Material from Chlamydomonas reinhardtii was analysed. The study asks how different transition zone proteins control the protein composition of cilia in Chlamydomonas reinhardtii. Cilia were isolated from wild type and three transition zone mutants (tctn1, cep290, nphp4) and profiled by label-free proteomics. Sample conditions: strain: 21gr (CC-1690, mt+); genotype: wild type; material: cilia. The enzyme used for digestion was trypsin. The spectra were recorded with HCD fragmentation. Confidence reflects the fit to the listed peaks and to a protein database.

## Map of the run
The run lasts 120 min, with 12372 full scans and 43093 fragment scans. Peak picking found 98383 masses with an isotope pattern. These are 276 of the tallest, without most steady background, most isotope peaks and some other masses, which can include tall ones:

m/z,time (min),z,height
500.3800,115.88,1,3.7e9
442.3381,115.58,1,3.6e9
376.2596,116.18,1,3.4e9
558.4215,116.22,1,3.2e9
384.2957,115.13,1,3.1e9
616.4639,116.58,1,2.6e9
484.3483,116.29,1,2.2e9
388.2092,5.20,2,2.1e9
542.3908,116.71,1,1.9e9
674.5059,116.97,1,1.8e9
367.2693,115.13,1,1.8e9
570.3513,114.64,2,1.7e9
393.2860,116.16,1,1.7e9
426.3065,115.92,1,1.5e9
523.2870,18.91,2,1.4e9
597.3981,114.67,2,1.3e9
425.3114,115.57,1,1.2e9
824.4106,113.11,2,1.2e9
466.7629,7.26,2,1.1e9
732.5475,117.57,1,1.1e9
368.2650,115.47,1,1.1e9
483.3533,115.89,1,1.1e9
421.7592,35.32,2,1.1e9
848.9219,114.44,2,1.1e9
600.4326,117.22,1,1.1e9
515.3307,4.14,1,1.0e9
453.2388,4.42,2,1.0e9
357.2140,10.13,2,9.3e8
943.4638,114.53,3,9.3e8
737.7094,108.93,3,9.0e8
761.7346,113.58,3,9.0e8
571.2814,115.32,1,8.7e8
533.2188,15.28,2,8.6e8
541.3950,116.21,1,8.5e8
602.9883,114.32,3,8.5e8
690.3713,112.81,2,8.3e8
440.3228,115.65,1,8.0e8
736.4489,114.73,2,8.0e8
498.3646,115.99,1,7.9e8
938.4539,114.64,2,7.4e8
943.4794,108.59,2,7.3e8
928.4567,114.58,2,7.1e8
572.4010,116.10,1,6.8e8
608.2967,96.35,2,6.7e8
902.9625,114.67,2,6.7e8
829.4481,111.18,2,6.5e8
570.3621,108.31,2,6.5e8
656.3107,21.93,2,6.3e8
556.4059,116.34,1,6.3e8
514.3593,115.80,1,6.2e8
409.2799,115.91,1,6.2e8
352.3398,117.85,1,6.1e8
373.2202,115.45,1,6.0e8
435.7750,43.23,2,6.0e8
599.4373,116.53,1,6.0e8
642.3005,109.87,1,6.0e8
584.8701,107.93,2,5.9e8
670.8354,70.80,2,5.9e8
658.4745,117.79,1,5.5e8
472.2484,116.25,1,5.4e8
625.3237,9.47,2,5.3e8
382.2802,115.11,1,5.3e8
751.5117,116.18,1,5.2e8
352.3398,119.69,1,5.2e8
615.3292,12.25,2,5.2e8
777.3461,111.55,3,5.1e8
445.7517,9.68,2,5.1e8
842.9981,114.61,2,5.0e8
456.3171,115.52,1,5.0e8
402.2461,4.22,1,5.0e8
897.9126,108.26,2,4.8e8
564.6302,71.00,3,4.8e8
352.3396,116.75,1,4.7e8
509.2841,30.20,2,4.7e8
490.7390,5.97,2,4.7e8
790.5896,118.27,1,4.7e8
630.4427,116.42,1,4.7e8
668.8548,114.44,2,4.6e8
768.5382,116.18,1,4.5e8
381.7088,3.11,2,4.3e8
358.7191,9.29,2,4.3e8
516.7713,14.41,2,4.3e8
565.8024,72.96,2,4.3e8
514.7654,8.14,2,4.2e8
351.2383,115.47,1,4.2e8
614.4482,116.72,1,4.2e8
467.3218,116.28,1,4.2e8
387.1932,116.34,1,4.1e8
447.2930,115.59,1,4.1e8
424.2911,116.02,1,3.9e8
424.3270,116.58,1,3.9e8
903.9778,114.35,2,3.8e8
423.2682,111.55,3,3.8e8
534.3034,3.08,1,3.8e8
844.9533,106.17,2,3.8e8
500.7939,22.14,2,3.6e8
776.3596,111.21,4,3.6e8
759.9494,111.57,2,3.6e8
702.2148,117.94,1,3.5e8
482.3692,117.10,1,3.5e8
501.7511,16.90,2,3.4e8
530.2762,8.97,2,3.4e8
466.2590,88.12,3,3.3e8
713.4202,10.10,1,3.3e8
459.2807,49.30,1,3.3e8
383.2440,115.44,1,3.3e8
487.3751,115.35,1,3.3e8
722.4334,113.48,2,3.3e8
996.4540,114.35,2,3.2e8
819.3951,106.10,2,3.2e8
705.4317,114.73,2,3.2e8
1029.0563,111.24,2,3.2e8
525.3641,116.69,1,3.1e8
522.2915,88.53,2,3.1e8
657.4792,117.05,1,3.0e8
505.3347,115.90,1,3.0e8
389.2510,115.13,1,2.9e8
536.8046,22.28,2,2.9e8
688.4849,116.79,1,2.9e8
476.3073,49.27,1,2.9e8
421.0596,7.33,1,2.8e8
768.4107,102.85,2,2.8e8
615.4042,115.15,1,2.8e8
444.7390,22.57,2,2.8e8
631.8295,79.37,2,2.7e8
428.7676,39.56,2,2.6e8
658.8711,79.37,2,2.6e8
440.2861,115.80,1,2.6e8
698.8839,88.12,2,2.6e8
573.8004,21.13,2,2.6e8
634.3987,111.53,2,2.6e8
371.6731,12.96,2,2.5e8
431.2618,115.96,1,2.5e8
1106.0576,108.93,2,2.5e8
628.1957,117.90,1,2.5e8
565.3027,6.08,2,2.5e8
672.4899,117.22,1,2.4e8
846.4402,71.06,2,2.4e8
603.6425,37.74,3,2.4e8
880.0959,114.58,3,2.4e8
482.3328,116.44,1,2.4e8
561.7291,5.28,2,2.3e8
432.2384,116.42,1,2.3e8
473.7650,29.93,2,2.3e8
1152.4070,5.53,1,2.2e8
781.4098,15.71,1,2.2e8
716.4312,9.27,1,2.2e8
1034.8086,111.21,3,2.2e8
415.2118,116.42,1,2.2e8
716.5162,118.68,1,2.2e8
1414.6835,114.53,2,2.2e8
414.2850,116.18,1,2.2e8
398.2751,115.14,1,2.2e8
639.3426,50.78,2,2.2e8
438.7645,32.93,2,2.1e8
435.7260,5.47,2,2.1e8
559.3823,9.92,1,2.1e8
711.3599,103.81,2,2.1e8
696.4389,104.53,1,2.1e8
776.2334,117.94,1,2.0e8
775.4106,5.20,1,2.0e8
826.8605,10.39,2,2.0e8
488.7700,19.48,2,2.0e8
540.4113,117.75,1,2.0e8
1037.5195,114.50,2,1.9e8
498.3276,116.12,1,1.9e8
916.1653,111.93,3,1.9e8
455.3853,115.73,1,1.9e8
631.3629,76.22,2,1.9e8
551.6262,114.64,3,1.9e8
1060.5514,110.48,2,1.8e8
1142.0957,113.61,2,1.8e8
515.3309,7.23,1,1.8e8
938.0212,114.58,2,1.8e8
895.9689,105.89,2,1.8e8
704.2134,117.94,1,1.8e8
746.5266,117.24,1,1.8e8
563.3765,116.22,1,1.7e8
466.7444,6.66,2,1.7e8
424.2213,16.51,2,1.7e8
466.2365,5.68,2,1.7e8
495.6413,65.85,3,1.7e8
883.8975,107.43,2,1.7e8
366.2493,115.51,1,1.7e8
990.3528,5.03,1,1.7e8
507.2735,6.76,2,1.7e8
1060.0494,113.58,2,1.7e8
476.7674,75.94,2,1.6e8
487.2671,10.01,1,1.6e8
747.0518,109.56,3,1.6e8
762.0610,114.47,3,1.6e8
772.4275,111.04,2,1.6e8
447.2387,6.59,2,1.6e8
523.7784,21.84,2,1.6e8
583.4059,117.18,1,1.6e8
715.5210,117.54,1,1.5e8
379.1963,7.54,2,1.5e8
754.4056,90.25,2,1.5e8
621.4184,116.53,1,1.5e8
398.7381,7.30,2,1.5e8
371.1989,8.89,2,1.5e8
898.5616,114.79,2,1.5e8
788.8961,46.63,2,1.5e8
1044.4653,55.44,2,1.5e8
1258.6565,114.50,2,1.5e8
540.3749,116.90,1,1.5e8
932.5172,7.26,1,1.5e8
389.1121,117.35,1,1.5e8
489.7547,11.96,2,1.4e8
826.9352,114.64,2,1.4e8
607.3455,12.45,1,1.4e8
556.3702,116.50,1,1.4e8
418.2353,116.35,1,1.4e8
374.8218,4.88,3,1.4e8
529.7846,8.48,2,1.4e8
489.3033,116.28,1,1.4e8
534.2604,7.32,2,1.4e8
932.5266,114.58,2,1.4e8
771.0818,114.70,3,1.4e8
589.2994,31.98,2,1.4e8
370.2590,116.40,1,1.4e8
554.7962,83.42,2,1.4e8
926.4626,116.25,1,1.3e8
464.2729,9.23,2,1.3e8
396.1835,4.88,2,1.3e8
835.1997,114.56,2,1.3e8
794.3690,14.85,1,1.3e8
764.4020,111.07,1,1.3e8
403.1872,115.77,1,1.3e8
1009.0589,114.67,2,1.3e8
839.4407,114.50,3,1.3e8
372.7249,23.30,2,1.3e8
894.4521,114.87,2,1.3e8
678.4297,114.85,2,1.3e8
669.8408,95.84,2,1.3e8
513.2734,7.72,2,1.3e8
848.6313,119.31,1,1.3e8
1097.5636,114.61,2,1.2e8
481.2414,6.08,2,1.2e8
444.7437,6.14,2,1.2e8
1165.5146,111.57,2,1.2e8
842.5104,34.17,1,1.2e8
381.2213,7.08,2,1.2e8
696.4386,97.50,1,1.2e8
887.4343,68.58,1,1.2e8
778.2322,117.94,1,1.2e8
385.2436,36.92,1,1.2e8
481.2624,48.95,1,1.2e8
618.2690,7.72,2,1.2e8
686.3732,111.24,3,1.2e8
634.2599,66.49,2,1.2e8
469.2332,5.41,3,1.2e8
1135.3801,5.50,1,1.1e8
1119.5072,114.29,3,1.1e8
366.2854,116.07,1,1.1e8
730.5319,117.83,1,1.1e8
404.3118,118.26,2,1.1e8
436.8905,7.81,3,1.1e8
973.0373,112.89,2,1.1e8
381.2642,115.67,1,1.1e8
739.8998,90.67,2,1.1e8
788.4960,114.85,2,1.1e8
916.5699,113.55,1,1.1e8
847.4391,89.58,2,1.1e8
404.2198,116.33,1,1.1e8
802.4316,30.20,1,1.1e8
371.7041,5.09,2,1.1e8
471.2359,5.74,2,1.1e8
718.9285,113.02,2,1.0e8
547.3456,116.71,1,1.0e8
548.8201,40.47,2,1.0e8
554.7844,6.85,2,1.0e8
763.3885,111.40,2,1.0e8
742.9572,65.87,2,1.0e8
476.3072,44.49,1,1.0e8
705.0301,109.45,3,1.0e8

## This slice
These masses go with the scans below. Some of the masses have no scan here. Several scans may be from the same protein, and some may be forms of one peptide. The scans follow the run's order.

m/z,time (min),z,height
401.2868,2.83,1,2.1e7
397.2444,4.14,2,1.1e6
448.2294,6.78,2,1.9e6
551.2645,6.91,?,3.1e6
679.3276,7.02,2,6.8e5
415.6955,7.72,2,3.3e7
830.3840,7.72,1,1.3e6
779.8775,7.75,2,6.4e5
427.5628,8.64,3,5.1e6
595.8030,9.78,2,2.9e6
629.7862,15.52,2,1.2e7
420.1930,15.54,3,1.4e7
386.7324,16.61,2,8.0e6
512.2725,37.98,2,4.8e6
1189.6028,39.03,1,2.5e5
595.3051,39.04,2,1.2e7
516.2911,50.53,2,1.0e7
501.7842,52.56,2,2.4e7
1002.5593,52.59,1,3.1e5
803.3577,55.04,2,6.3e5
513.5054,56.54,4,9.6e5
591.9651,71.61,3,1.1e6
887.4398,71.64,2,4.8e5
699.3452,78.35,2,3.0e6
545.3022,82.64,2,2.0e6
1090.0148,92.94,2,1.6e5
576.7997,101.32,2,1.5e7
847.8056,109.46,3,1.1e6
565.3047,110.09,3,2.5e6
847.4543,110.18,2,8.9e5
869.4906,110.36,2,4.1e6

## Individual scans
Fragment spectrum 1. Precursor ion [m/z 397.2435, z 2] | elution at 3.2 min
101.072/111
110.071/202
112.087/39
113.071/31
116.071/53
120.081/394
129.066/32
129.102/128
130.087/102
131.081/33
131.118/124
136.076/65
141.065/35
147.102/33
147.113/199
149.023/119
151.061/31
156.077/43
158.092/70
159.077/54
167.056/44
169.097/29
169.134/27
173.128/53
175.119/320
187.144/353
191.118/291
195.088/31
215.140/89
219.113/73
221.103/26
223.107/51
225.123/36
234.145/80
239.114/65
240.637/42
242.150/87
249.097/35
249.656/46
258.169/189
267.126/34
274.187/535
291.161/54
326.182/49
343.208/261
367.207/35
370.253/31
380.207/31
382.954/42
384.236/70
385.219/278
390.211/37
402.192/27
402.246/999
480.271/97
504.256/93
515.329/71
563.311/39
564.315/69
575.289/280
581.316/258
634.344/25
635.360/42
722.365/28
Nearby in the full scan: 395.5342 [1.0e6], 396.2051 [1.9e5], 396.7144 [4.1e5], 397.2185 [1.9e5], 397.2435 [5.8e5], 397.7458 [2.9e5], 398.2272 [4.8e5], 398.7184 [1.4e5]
What it could be: not identified

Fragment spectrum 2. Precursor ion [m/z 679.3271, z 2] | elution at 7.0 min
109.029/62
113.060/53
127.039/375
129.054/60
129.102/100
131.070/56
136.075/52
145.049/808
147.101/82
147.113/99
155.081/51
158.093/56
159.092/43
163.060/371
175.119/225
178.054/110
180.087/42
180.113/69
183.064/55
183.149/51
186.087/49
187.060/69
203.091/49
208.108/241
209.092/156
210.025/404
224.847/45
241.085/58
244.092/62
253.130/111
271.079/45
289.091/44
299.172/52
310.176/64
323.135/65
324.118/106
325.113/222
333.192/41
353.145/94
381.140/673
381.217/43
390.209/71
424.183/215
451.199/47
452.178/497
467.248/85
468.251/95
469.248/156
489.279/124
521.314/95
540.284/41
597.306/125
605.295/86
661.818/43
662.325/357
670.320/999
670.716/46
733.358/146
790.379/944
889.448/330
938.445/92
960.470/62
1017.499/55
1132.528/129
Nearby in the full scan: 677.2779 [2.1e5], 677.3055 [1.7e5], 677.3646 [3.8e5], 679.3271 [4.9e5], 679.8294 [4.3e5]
What it could be:
1. QPDGAVGAGGGTGASR - very high, 99%
Matched peaks: y1-NH3 158.093, y1 175.119, GAG internal 186.087, b2-H2O 208.108, b2-NH3 209.092, DGA internal 244.092, AVGA internal 299.172, b3-H2O 323.135, b3-NH3 324.118, y3 333.192, b4-NH3 381.140, y4 390.209, b5-H2O 451.199, b5-NH3 452.178, y7 605.295, y8 662.325, parent-H2O^2 670.320, y9 733.358, y10 790.379, y11 889.448, y12 960.470, y13 1017.499, y14 1132.528

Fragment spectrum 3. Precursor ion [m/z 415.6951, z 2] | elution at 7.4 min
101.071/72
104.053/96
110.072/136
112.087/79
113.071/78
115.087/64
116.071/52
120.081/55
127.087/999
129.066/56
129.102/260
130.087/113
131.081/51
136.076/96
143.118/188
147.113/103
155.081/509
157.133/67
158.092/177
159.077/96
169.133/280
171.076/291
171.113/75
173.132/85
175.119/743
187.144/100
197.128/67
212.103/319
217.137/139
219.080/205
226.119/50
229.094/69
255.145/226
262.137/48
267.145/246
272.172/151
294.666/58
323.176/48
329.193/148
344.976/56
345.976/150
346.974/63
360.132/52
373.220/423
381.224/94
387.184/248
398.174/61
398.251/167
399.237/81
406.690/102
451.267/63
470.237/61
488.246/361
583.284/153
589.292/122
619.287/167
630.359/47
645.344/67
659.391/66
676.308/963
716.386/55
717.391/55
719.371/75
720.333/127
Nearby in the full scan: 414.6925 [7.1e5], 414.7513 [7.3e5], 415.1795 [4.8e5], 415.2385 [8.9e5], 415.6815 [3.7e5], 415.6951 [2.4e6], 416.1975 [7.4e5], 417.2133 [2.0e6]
What it could be:
1. GPGMDTPR - very high, 99%
Matched peaks: Imm-M 104.053, Imm-R-NH3 112.087, a2 127.087, b2 155.081, y1-NH3 158.092, y1 175.119, b3 212.103, y2-NH3 255.145, y2 272.172, y3 373.220, y7^2 387.184, parent-H2O^2 406.690, y4-H2O 470.237, y4 488.246, y5 619.287, y6 676.308

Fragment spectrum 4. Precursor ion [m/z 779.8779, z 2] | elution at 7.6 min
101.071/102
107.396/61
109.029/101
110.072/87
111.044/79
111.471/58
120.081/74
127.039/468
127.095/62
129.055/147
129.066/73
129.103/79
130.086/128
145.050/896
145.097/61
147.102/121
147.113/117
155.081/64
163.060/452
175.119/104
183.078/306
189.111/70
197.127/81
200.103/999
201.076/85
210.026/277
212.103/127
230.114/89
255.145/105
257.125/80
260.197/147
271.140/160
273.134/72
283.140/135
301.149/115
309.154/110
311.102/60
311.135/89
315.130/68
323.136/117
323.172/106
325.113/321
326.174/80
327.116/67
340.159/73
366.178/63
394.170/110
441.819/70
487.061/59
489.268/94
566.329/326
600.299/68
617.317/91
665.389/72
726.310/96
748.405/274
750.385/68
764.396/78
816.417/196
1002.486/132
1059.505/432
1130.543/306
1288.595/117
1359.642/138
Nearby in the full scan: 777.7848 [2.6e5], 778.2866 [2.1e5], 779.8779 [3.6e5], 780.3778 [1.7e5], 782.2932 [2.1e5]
What it could be:
1. AQAGTAGGEAQQNDIK - very high, 99%
Matched peaks: Imm-Q 101.071, y1-H2O 129.103, y1-NH3 130.086, y1 147.113, b2-NH3 183.078, b2 200.103, AGT-H2O internal 212.103, AGT internal 230.114, QAG internal 257.125, y2 260.197, b3 271.140, AGTA internal 301.149, b4-NH3 311.135, AGGE internal 315.130, y4 489.268, y5-NH3 600.299, y5 617.317, b9-NH3 726.310, y7 816.417, y9 1002.486, y10 1059.505, y11 1130.543, y14 1359.642

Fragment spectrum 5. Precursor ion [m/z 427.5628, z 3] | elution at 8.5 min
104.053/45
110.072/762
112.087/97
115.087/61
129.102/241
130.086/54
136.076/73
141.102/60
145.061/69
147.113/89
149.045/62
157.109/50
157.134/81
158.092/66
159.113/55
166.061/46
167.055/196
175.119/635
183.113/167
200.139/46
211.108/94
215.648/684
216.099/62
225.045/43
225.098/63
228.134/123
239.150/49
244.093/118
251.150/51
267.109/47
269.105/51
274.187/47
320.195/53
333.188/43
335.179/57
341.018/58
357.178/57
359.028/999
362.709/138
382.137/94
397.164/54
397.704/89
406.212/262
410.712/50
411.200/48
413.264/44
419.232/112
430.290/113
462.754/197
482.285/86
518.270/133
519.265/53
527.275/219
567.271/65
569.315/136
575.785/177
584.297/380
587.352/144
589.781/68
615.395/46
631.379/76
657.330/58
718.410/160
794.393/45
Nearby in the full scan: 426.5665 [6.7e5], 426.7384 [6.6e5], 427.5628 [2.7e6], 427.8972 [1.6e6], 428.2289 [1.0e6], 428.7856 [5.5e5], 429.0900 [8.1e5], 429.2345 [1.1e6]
What it could be:
1. LNELHEDVRR - very high, 99%
Matched peaks: Imm-H 110.072, Imm-R-NH3 112.087, y1-H2O 157.109, y1-NH3 158.092, y1 175.119, a2 200.139, b2-NH3 211.108, y3^2 215.648, NE-CO internal 216.099, b2 228.134, NE internal 244.093, LH internal 251.150, HE internal 267.109, b3 357.178, HED internal 382.137, y6^2 406.212, y3-NH3 413.264, y3 430.290, y7^2 462.754, y8-H2O^2 518.270, y8^2 527.275, y9-NH3^2 575.785, y9^2 584.297, y5-NH3 657.330, y6-NH3 794.393

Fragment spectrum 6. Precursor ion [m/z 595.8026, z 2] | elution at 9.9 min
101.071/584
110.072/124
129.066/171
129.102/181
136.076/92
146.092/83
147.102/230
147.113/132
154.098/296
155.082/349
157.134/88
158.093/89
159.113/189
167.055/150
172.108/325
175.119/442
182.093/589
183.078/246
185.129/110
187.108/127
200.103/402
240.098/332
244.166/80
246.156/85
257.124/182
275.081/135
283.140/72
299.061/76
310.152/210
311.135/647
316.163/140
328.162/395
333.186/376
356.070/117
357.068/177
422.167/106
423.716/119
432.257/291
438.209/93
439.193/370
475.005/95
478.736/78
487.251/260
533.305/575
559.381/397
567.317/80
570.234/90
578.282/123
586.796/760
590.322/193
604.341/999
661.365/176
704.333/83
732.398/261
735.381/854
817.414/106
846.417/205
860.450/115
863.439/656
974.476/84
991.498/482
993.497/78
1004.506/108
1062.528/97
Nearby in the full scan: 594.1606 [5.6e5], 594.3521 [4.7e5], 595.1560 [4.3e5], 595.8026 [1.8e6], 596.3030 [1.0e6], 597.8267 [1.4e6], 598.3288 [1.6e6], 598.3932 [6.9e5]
What it could be:
1. QAQQMATVSAR - very high, 99%
Matched peaks: a1 101.071, y1-NH3 158.093, VS-CO internal 159.113, a2 172.108, y1 175.119, b2-H2O 182.093, b2-NH3 183.078, VS internal 187.108, b2 200.103, y2 246.156, QQ internal 257.124, b3-H2O 310.152, b3-NH3 311.135, y3-NH3 316.163, b3 328.162, y3 333.186, y4 432.257, b4-H2O 438.209, b4-NH3 439.193, y9-H2O^2 487.251, y5 533.305, b5-NH3 570.234, parent-H2O^2 586.796, y6 604.341, y7 735.381, y8-NH3 846.417, y8 863.439, y9-NH3 974.476, y9 991.498, y10 1062.528

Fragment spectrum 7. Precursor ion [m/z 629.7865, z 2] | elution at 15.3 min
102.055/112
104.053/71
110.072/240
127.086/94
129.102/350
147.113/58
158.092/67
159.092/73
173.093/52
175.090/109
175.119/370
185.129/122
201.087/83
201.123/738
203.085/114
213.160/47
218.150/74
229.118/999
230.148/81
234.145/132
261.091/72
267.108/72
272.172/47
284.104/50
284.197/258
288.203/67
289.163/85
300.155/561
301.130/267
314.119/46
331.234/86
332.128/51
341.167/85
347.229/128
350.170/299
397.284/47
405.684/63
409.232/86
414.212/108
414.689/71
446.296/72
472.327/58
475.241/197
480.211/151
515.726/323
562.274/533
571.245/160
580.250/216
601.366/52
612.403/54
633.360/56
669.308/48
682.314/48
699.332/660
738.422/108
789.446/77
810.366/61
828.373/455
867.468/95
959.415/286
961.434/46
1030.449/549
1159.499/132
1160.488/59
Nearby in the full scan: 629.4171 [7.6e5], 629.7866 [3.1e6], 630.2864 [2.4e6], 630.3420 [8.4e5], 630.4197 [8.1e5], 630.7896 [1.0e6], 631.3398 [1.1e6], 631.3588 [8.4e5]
What it could be:
1. VEAMEHSWNR - very high, 99%
Matched peaks: Imm-E 102.055, Imm-M 104.053, Imm-H 110.072, y1-NH3 158.092, Imm-W 159.092, EA-CO internal 173.093, AM-CO internal 175.090, y1 175.119, EA internal 201.087, a2 201.123, AM internal 203.085, b2 229.118, ME internal 261.091, EH internal 267.108, y2 289.163, b3 300.155, WN internal 301.130, EAM-H2O internal 314.119, EAM internal 332.128, y5-H2O^2 341.167, y5^2 350.170, y6-H2O^2 405.684, y6^2 414.689, y3 475.241, y7^2 480.211, y8^2 515.726, y4 562.274, y9-H2O^2 571.245, y9^2 580.250, y5 699.332, y6-H2O 810.366, y6 828.373, y7 959.415, y8 1030.449, y9 1159.499

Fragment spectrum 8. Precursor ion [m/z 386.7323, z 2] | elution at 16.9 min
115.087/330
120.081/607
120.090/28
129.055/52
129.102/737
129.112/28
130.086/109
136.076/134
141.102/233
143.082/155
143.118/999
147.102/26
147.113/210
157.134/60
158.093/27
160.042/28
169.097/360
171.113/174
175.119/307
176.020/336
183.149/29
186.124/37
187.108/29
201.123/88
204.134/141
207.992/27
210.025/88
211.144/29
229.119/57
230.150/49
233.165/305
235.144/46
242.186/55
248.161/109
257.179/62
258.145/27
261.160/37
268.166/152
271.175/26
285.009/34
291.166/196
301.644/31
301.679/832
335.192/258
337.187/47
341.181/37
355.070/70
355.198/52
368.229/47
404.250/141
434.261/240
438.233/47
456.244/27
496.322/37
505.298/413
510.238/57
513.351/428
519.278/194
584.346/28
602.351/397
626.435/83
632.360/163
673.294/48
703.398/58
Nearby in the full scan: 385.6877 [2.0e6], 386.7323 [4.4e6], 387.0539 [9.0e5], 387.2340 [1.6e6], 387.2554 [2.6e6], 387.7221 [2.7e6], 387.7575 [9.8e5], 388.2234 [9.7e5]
What it could be:
1. GLPAVSTK - very high, 99%
Matched peaks: y1-H2O 129.102, y1-NH3 130.086, a2 143.118, y1 147.113, b2 171.113, y2-H2O 230.150, y2 248.161, AVS internal 258.145, b3 268.166, y6^2 301.679, y3 335.192, PAVS internal 355.198, y4 434.261, PAVST internal 456.244, y5 505.298, y6-H2O 584.346, y6 602.351

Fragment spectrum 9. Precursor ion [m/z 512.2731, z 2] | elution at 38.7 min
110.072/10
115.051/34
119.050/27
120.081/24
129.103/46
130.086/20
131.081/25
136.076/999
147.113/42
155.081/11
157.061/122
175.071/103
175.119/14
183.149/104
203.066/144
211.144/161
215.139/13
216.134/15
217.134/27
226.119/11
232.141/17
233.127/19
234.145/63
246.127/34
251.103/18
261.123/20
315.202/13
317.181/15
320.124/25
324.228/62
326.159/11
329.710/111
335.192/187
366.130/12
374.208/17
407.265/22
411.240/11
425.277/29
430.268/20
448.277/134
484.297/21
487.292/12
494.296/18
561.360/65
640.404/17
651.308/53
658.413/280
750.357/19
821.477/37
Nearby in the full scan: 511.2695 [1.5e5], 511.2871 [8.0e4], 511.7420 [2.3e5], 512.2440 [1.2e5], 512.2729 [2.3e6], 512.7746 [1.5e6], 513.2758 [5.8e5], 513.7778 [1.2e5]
What it could be:
1. SDYPIITSK - very high, 99%
Matched peaks: y1-H2O 129.103, y1-NH3 130.086, Imm-Y 136.076, y1 147.113, a2 175.071, PI-CO internal 183.149, b2 203.066, PI internal 211.144, IT internal 215.139, y2-H2O 216.134, YP-CO internal 233.127, y2 234.145, YP internal 261.123, y3-H2O 317.181, PII internal 324.228, y6^2 329.710, y3 335.192, b3 366.130, YPI internal 374.208, y7^2 411.240, PIIT internal 425.277, y4-H2O 430.268, y4 448.277, YPII internal 487.292, y5 561.360, y6-H2O 640.404, y6 658.413, y7 821.477

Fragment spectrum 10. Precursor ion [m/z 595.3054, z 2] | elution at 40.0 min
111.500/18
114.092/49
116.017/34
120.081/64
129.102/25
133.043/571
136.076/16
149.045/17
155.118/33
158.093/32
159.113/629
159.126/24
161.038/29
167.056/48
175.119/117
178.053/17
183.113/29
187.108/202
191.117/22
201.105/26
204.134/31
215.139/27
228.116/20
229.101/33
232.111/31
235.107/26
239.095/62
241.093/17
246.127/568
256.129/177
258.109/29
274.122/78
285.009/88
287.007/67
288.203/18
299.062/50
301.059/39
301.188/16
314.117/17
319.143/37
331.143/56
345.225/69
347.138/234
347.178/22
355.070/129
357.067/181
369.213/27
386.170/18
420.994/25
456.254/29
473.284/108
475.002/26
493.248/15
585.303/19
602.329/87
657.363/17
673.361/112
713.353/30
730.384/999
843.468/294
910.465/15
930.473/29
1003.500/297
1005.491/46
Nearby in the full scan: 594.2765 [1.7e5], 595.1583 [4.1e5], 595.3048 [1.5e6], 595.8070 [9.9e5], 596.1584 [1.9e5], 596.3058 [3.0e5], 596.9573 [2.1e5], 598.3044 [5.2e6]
What it could be:
1. SVC(cam)IGAEQGLR - very high, 99%
Matched peaks: Imm-C(cam) 133.043, y1-NH3 158.093, a2 159.113, y1 175.119, b2 187.108, C(cam)I-CO internal 246.127, EQ internal 258.109, C(cam)I internal 274.122, y2 288.203, a3 319.143, C(cam)IG internal 331.143, y3 345.225, b3 347.138, GAEQ internal 386.170, y4-NH3 456.254, y4 473.284, y9-H2O^2 493.248, y5-NH3 585.303, y5 602.329, y6 673.361, y7-NH3 713.353, y7 730.384, y8 843.468, y9 1003.500

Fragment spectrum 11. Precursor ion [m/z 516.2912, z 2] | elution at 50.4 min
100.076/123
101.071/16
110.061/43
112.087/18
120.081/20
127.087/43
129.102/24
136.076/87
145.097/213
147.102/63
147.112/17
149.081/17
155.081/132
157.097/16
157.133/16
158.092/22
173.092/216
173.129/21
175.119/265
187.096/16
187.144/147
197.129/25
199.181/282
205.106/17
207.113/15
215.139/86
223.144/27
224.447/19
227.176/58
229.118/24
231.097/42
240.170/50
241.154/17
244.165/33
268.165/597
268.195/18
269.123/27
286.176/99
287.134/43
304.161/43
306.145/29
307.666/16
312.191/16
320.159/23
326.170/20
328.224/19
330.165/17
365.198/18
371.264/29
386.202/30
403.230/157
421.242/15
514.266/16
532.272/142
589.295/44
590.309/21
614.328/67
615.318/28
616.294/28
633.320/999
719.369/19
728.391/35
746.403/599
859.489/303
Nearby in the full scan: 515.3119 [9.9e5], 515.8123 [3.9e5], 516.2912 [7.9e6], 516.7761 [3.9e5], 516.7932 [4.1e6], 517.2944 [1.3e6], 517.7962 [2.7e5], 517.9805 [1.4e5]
What it could be:
1. ATLITEVER - very high, 99%
Matched peaks: Imm-R-NH3 112.087, a2 145.097, b2-H2O 155.081, y1-NH3 158.092, b2 173.092, y1 175.119, TL-CO internal 187.144, TL-H2O internal 197.129, LI-CO internal 199.181, TL internal 215.139, LI internal 227.176, EV internal 229.118, TE internal 231.097, b3-H2O 268.165, b3 286.176, y2-NH3 287.134, y2 304.161, TLI internal 328.224, TEV internal 330.165, y3-NH3 386.202, y3 403.230, y7-H2O^2 421.242, y4-H2O 514.266, y4 532.272, y5-NH3 616.294, y5 633.320, y6-H2O 728.391, y6 746.403, y7 859.489

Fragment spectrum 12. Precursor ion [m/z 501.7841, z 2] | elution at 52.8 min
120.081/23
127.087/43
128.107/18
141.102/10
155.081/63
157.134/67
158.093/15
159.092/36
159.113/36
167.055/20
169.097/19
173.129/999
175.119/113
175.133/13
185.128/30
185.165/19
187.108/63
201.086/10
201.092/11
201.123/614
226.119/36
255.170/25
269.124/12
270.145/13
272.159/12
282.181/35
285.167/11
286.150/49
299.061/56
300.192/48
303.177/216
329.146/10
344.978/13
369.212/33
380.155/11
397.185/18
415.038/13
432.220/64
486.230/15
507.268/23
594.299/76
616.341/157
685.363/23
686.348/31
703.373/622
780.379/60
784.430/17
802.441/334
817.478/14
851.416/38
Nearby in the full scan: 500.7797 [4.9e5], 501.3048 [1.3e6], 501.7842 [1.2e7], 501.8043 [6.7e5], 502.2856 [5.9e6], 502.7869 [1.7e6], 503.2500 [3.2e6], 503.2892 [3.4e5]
What it could be:
1. SLVSLAEQR - very high, 99%
Matched peaks: LA-CO internal 157.134, y1-NH3 158.093, VS-CO internal 159.113, VS-H2O internal 169.097, a2 173.129, y1 175.119, LA internal 185.128, VS internal 187.108, AE internal 201.086, b2 201.123, SLA internal 272.159, b3-H2O 282.181, y2-H2O 285.167, y2-NH3 286.150, b3 300.192, y2 303.177, AEQ internal 329.146, b4-H2O 369.212, y3 432.220, y4-NH3 486.230, y5 616.341, y6-H2O 685.363, y6-NH3 686.348, y6 703.373, y7-H2O 784.430, y7 802.441

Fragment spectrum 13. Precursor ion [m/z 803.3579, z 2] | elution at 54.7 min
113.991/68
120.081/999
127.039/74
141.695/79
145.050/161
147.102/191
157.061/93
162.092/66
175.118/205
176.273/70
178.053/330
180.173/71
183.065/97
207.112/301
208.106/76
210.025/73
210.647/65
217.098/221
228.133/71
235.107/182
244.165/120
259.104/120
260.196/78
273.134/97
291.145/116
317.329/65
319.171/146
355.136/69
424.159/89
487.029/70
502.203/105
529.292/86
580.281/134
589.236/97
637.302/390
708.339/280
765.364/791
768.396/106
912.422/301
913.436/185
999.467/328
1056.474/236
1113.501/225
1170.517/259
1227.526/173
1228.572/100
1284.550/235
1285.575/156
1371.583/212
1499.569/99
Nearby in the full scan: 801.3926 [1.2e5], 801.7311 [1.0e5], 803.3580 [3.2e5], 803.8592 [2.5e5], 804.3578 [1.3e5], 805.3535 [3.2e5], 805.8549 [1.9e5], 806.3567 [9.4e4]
What it could be: unknown

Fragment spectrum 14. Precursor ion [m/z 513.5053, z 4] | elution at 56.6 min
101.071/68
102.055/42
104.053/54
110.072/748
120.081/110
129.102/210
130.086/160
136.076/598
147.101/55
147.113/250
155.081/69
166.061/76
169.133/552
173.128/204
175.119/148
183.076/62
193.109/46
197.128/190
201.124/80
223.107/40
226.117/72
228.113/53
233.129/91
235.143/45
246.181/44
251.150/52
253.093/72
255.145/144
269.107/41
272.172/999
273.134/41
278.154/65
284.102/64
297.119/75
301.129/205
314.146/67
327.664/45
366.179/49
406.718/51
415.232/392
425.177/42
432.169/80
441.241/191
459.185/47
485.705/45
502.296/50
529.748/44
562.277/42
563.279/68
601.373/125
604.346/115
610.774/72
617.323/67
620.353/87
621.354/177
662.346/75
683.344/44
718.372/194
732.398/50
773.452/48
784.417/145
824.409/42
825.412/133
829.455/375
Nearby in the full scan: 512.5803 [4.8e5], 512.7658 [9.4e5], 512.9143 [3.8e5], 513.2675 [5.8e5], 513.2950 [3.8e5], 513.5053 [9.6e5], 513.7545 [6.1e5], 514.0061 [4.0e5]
What it could be:
1. YHMLHC(cam)QLHITDQNIK - very high, 99%
Matched peaks: Imm-Q 101.071, Imm-M 104.053, Imm-H 110.072, y1-H2O 129.102, y1-NH3 130.086, Imm-Y 136.076, y1 147.113, b5^3 228.113, b4^2 273.134, b2 301.129, b3 432.169, TDQN internal 459.185, b7^2 485.705, y4 502.296, b9^2 610.774, y5 617.323, y6 718.372

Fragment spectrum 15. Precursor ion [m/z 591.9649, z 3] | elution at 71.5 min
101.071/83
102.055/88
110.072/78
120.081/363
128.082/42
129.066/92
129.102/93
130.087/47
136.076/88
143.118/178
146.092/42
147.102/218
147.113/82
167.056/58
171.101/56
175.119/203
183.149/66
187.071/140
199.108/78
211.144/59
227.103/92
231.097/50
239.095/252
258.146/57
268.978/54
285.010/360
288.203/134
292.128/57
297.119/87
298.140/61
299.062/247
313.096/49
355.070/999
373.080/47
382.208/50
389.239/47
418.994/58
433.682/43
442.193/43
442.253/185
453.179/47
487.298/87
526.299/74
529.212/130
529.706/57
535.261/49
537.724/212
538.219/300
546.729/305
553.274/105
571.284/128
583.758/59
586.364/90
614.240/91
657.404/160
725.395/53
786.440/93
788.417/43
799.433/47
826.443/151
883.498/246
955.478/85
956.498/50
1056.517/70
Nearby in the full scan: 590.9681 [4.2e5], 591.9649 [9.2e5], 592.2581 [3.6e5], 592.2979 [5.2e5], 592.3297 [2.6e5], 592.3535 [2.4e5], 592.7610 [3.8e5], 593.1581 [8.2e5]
What it could be:
1. QQGISGFTETAQHLEK - very high, 99%
Matched peaks: a1 101.071, Imm-E 102.055, Imm-H 110.072, Imm-F 120.081, y1-H2O 129.102, y1-NH3 130.087, y1 147.113, y2-H2O 258.146, b3-NH3 297.119, y3 389.239, y4 526.299, b6-H2O 553.274, b6 571.284, y6 725.395, y7 826.443, y8 955.478

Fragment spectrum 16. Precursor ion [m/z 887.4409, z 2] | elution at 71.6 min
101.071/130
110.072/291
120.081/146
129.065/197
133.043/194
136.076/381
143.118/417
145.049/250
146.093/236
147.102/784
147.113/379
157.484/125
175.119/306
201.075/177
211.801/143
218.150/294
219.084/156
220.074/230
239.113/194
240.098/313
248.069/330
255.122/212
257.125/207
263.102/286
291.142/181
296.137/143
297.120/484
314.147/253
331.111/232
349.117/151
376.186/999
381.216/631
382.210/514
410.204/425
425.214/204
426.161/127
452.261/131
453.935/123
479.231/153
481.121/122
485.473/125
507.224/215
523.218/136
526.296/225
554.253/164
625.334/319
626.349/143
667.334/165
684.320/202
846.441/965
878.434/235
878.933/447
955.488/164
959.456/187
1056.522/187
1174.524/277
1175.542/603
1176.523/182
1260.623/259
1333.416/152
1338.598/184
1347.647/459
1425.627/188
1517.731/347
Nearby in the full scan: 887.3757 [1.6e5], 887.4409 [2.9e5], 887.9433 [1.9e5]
Same neutral mass as scan 15, at another charge and at about the same time. Recurring here: that scan's y1, y4 and y8.
What it could be:
1. QQGISGFTETAQHLEK - very high, 99%
Matched peaks: a1 101.071, Imm-H 110.072, Imm-F 120.081, y1 147.113, b2-H2O 239.113, b2-NH3 240.098, b2 257.125, b3-H2O 296.137, b3-NH3 297.120, b3 314.147, b4-NH3 410.204, y4 526.296, b6-NH3 554.253, b13-H2O^2 684.320, parent-H2O^2 878.434, parent-NH3^2 878.933, y8 955.488, y9 1056.522, y11 1260.623, y12 1347.647

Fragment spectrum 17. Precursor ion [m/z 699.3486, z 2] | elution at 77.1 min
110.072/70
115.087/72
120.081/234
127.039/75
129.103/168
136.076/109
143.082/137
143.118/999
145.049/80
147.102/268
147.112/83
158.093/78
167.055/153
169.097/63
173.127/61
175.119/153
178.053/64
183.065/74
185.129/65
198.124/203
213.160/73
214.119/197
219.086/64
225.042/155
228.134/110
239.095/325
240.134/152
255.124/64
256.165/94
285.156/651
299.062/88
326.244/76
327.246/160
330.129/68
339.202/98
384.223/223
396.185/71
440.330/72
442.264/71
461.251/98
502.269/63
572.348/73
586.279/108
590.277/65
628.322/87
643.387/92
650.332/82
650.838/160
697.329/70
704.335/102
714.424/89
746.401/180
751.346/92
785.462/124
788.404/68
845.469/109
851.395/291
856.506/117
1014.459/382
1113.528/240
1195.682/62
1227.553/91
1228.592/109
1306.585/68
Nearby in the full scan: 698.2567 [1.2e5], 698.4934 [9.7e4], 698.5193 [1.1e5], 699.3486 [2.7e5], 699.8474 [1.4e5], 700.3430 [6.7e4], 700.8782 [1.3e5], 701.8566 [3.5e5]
What it could be: no peptide assigned

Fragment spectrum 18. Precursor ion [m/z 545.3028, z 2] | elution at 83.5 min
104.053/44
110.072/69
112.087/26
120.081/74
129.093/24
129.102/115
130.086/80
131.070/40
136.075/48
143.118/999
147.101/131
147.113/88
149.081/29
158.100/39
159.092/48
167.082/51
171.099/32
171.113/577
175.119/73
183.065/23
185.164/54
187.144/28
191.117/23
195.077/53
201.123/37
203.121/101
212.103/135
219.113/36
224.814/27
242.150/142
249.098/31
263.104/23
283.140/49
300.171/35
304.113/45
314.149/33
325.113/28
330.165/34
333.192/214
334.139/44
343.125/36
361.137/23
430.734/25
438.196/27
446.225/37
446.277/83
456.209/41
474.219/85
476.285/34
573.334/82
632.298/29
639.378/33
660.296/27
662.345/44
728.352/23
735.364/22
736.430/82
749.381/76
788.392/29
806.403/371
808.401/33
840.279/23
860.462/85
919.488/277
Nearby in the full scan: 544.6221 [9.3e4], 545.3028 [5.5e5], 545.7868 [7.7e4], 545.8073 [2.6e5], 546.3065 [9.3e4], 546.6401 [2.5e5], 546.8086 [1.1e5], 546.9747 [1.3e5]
What it could be: unassigned

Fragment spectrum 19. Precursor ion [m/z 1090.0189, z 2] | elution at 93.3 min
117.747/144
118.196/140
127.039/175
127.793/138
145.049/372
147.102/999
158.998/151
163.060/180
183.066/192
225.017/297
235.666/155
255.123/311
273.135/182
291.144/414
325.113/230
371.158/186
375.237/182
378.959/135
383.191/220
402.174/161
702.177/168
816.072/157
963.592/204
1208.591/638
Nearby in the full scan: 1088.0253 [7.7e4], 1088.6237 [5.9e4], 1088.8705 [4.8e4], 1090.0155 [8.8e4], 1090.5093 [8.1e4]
What it could be:
1. PASNGADQGTAPGGTMAYGVLSR at M+1 - low, 55%
2. other - low, 45%
Matched peaks: y3 375.237, y12 1208.591

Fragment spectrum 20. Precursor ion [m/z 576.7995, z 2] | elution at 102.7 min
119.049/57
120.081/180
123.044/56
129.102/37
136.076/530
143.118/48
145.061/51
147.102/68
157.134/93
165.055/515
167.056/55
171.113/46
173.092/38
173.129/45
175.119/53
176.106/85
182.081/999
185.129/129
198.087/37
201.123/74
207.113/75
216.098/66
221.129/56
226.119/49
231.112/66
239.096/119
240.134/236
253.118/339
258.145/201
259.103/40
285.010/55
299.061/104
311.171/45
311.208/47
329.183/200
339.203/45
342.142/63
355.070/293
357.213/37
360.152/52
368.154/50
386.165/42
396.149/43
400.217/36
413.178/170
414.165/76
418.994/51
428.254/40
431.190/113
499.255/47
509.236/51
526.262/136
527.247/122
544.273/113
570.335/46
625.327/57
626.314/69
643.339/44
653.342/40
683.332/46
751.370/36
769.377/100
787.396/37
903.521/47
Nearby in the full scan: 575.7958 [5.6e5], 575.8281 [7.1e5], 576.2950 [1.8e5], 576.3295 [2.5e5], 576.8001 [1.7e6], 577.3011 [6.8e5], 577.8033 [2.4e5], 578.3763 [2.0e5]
What it could be: unidentified

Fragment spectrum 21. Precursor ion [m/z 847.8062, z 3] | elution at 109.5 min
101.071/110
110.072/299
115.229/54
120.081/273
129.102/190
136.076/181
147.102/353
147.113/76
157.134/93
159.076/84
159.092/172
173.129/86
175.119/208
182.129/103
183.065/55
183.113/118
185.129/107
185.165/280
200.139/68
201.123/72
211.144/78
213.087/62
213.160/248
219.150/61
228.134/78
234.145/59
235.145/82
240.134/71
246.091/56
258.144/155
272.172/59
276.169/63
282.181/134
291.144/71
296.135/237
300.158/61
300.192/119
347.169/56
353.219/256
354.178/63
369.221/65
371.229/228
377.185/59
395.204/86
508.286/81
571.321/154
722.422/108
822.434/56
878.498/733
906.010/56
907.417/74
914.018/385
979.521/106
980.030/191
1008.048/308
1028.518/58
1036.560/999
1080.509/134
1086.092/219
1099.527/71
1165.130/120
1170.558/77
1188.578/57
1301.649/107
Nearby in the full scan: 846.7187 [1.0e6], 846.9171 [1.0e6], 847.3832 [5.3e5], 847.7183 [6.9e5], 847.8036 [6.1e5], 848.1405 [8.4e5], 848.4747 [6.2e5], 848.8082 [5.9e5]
What it could be:
1. LVSAVGGMAPSQPALALRPAPSTPPR - very high, 99%
Matched peaks: Imm-Q 101.071, AL-CO internal 157.134, SA internal 159.076, y1 175.119, AL internal 185.129, a2 185.165, b2 213.160, AVG internal 228.134, VSA-H2O internal 240.134, GGM internal 246.091, VSA internal 258.144, y2 272.172, b3-H2O 282.181, b3 300.192, b4-H2O 353.219, y3 369.221, b4 371.229, y14^2 722.422, y17^2 878.498, y18^2 914.018, y20^2 1008.048, y22^2 1086.092, y24^2 1165.130

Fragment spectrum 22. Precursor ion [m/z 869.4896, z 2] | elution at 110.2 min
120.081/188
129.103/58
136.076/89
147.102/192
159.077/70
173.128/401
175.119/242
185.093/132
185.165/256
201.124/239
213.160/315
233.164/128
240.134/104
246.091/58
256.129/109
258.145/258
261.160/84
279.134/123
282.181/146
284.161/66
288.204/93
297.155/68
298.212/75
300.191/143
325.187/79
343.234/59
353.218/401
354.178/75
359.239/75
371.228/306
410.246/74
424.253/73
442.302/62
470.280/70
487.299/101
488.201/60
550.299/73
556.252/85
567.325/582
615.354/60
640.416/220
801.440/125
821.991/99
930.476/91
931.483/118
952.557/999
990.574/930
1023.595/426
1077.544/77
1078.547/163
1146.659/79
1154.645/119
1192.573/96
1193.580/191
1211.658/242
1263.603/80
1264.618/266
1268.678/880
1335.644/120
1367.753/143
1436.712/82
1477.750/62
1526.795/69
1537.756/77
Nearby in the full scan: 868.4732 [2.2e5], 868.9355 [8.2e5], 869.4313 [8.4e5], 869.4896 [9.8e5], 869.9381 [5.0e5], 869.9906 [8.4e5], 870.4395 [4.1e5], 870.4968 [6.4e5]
Against scan 21, this peptide measures about 803.43 Da lighter. The peaks in common include scan 21's b2, b3, b4 and y1.
What it could be:
1. LVSAVGGMAPSQPALALR - very high, 99%
Matched peaks: SA internal 159.077, y1 175.119, PS internal 185.093, a2 185.165, b2 213.160, VSA-H2O internal 240.134, GGM internal 246.091, APS internal 256.129, VSA internal 258.145, b3-H2O 282.181, y2 288.204, QPA internal 297.155, LAL internal 298.212, b3 300.191, a4 343.234, b4-H2O 353.218, y3 359.239, b4 371.228, y6 640.416, y9 952.557, y10 1023.595, y11 1154.645, y12 1211.658, y13 1268.678, y14 1367.753

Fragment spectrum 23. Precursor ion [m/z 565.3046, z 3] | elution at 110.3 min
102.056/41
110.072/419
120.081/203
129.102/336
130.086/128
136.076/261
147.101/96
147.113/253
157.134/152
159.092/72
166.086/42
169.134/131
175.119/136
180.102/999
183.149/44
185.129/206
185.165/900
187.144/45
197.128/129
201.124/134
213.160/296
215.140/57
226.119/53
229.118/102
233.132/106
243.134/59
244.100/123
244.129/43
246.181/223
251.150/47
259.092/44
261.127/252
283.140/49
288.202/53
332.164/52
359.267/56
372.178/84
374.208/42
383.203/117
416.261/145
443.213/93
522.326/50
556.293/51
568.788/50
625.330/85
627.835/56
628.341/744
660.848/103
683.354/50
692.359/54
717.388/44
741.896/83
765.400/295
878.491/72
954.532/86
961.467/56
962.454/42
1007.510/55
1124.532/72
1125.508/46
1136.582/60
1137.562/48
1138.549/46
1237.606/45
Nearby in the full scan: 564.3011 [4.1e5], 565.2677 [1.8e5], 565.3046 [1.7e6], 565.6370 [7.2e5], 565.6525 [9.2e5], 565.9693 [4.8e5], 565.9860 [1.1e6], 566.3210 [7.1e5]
What it could be:
1. LM(ox)IALEEIHPDQLR - very high, 99%
Matched peaks: Imm-E 102.056, Imm-H 110.072, y1 175.119, b2-CH4SO 197.128, a2 233.132, b2 261.127, y2 288.202, M(ox)IA internal 332.164, LEE internal 372.178, b3 374.208, y6^2 383.203, y3 416.261, ALEE internal 443.213, y9^2 568.788, y10^2 625.330, y5 628.341, y11^2 660.848, y12^2 717.388, y6 765.400, y7 878.491

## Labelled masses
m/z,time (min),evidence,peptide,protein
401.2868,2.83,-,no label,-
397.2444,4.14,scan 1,no label,-
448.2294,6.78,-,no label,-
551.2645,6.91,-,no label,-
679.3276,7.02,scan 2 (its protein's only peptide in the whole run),QPDGAVGAGGGTGASR,Ion transport domain-containing protein (A0A2K3DP89) (rests on one peptide)
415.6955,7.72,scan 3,GPGMDTPR,Uncharacterized protein (A8IPZ5)
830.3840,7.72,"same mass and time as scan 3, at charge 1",GPGMDTPR,Uncharacterized protein (A8IPZ5)
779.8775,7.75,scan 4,AQAGTAGGEAQQNDIK,Uncharacterized protein (A8IPZ5)
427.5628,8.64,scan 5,LNELHEDVRR,Uncharacterized protein (A8IPZ5)
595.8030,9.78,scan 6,QAQQMATVSAR,IFT81
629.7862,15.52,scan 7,VEAMEHSWNR,Uncharacterized protein (A8IPZ5)
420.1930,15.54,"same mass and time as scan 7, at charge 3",VEAMEHSWNR,Uncharacterized protein (A8IPZ5)
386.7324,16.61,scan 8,GLPAVSTK,Uncharacterized protein (A8IPZ5)
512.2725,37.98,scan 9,SDYPIITSK,a variant or close relative of NAD(P)H dehydrogenase (quinone) (Q19VH5)
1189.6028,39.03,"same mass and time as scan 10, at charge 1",SVC(cam)IGAEQGLR,Uncharacterized protein (A8IPZ5)
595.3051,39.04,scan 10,SVC(cam)IGAEQGLR,Uncharacterized protein (A8IPZ5)
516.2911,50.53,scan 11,ATLITEVER,Uncharacterized protein (A8IPZ5)
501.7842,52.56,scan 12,SLVSLAEQR,Uncharacterized protein (A8IPZ5)
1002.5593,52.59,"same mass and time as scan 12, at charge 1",SLVSLAEQR,Uncharacterized protein (A8IPZ5)
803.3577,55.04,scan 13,no label,-
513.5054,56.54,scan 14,YHMLHC(cam)QLHITDQNIK,IFT81
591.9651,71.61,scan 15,QQGISGFTETAQHLEK,IFT81
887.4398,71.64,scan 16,QQGISGFTETAQHLEK,IFT81
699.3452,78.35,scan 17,no label,-
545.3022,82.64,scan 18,no label,-
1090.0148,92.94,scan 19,PASNGADQGTAPGGTMAYGVLSR at M+1 (uncertain),"Abnormal spindle-like microcephaly-associated protein ASH domain-containing protein (A0A2K3DLJ2), if the peptide is right"
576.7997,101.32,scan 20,no label,-
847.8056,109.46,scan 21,LVSAVGGMAPSQPALALRPAPSTPPR,Abnormal spindle-like microcephaly-associated protein ASH domain-containing protein (A0A2K3DLJ2)
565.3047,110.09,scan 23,LM(ox)IALEEIHPDQLR,Uncharacterized protein (A8IPZ5)
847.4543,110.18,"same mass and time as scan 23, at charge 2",LM(ox)IALEEIHPDQLR,Uncharacterized protein (A8IPZ5)
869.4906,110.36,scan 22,LVSAVGGMAPSQPALALR,Abnormal spindle-like microcephaly-associated protein ASH domain-containing protein (A0A2K3DLJ2)

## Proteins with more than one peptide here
- Scans 3, 4, 5, 7, 8, 10, 11, 12 and 23: 9 peptides of Uncharacterized protein (CHLRE_17g703850v5, A8IPZ5). These scans cover residues 57-64, 68-75, 111-126, 139-148, 333-342, 371-379, 416-424, 438-448 and 454-467 of its 749 residues.
- Scans 6, 14, 15 and 16: 3 peptides of Intraflagellar transport protein 81 (IFT81, Q68RJ5). These scans cover residues 346-356, 453-468 and 565-580 of its 683 residues.
- Scans 21 and 22: 2 peptides of Abnormal spindle-like microcephaly-associated protein ASH domain-containing protein (CHLRE_07g354551v5, A0A2K3DLJ2). These scans cover residues 2153-2178 of its 2257 residues. Scan 19 may belong here too.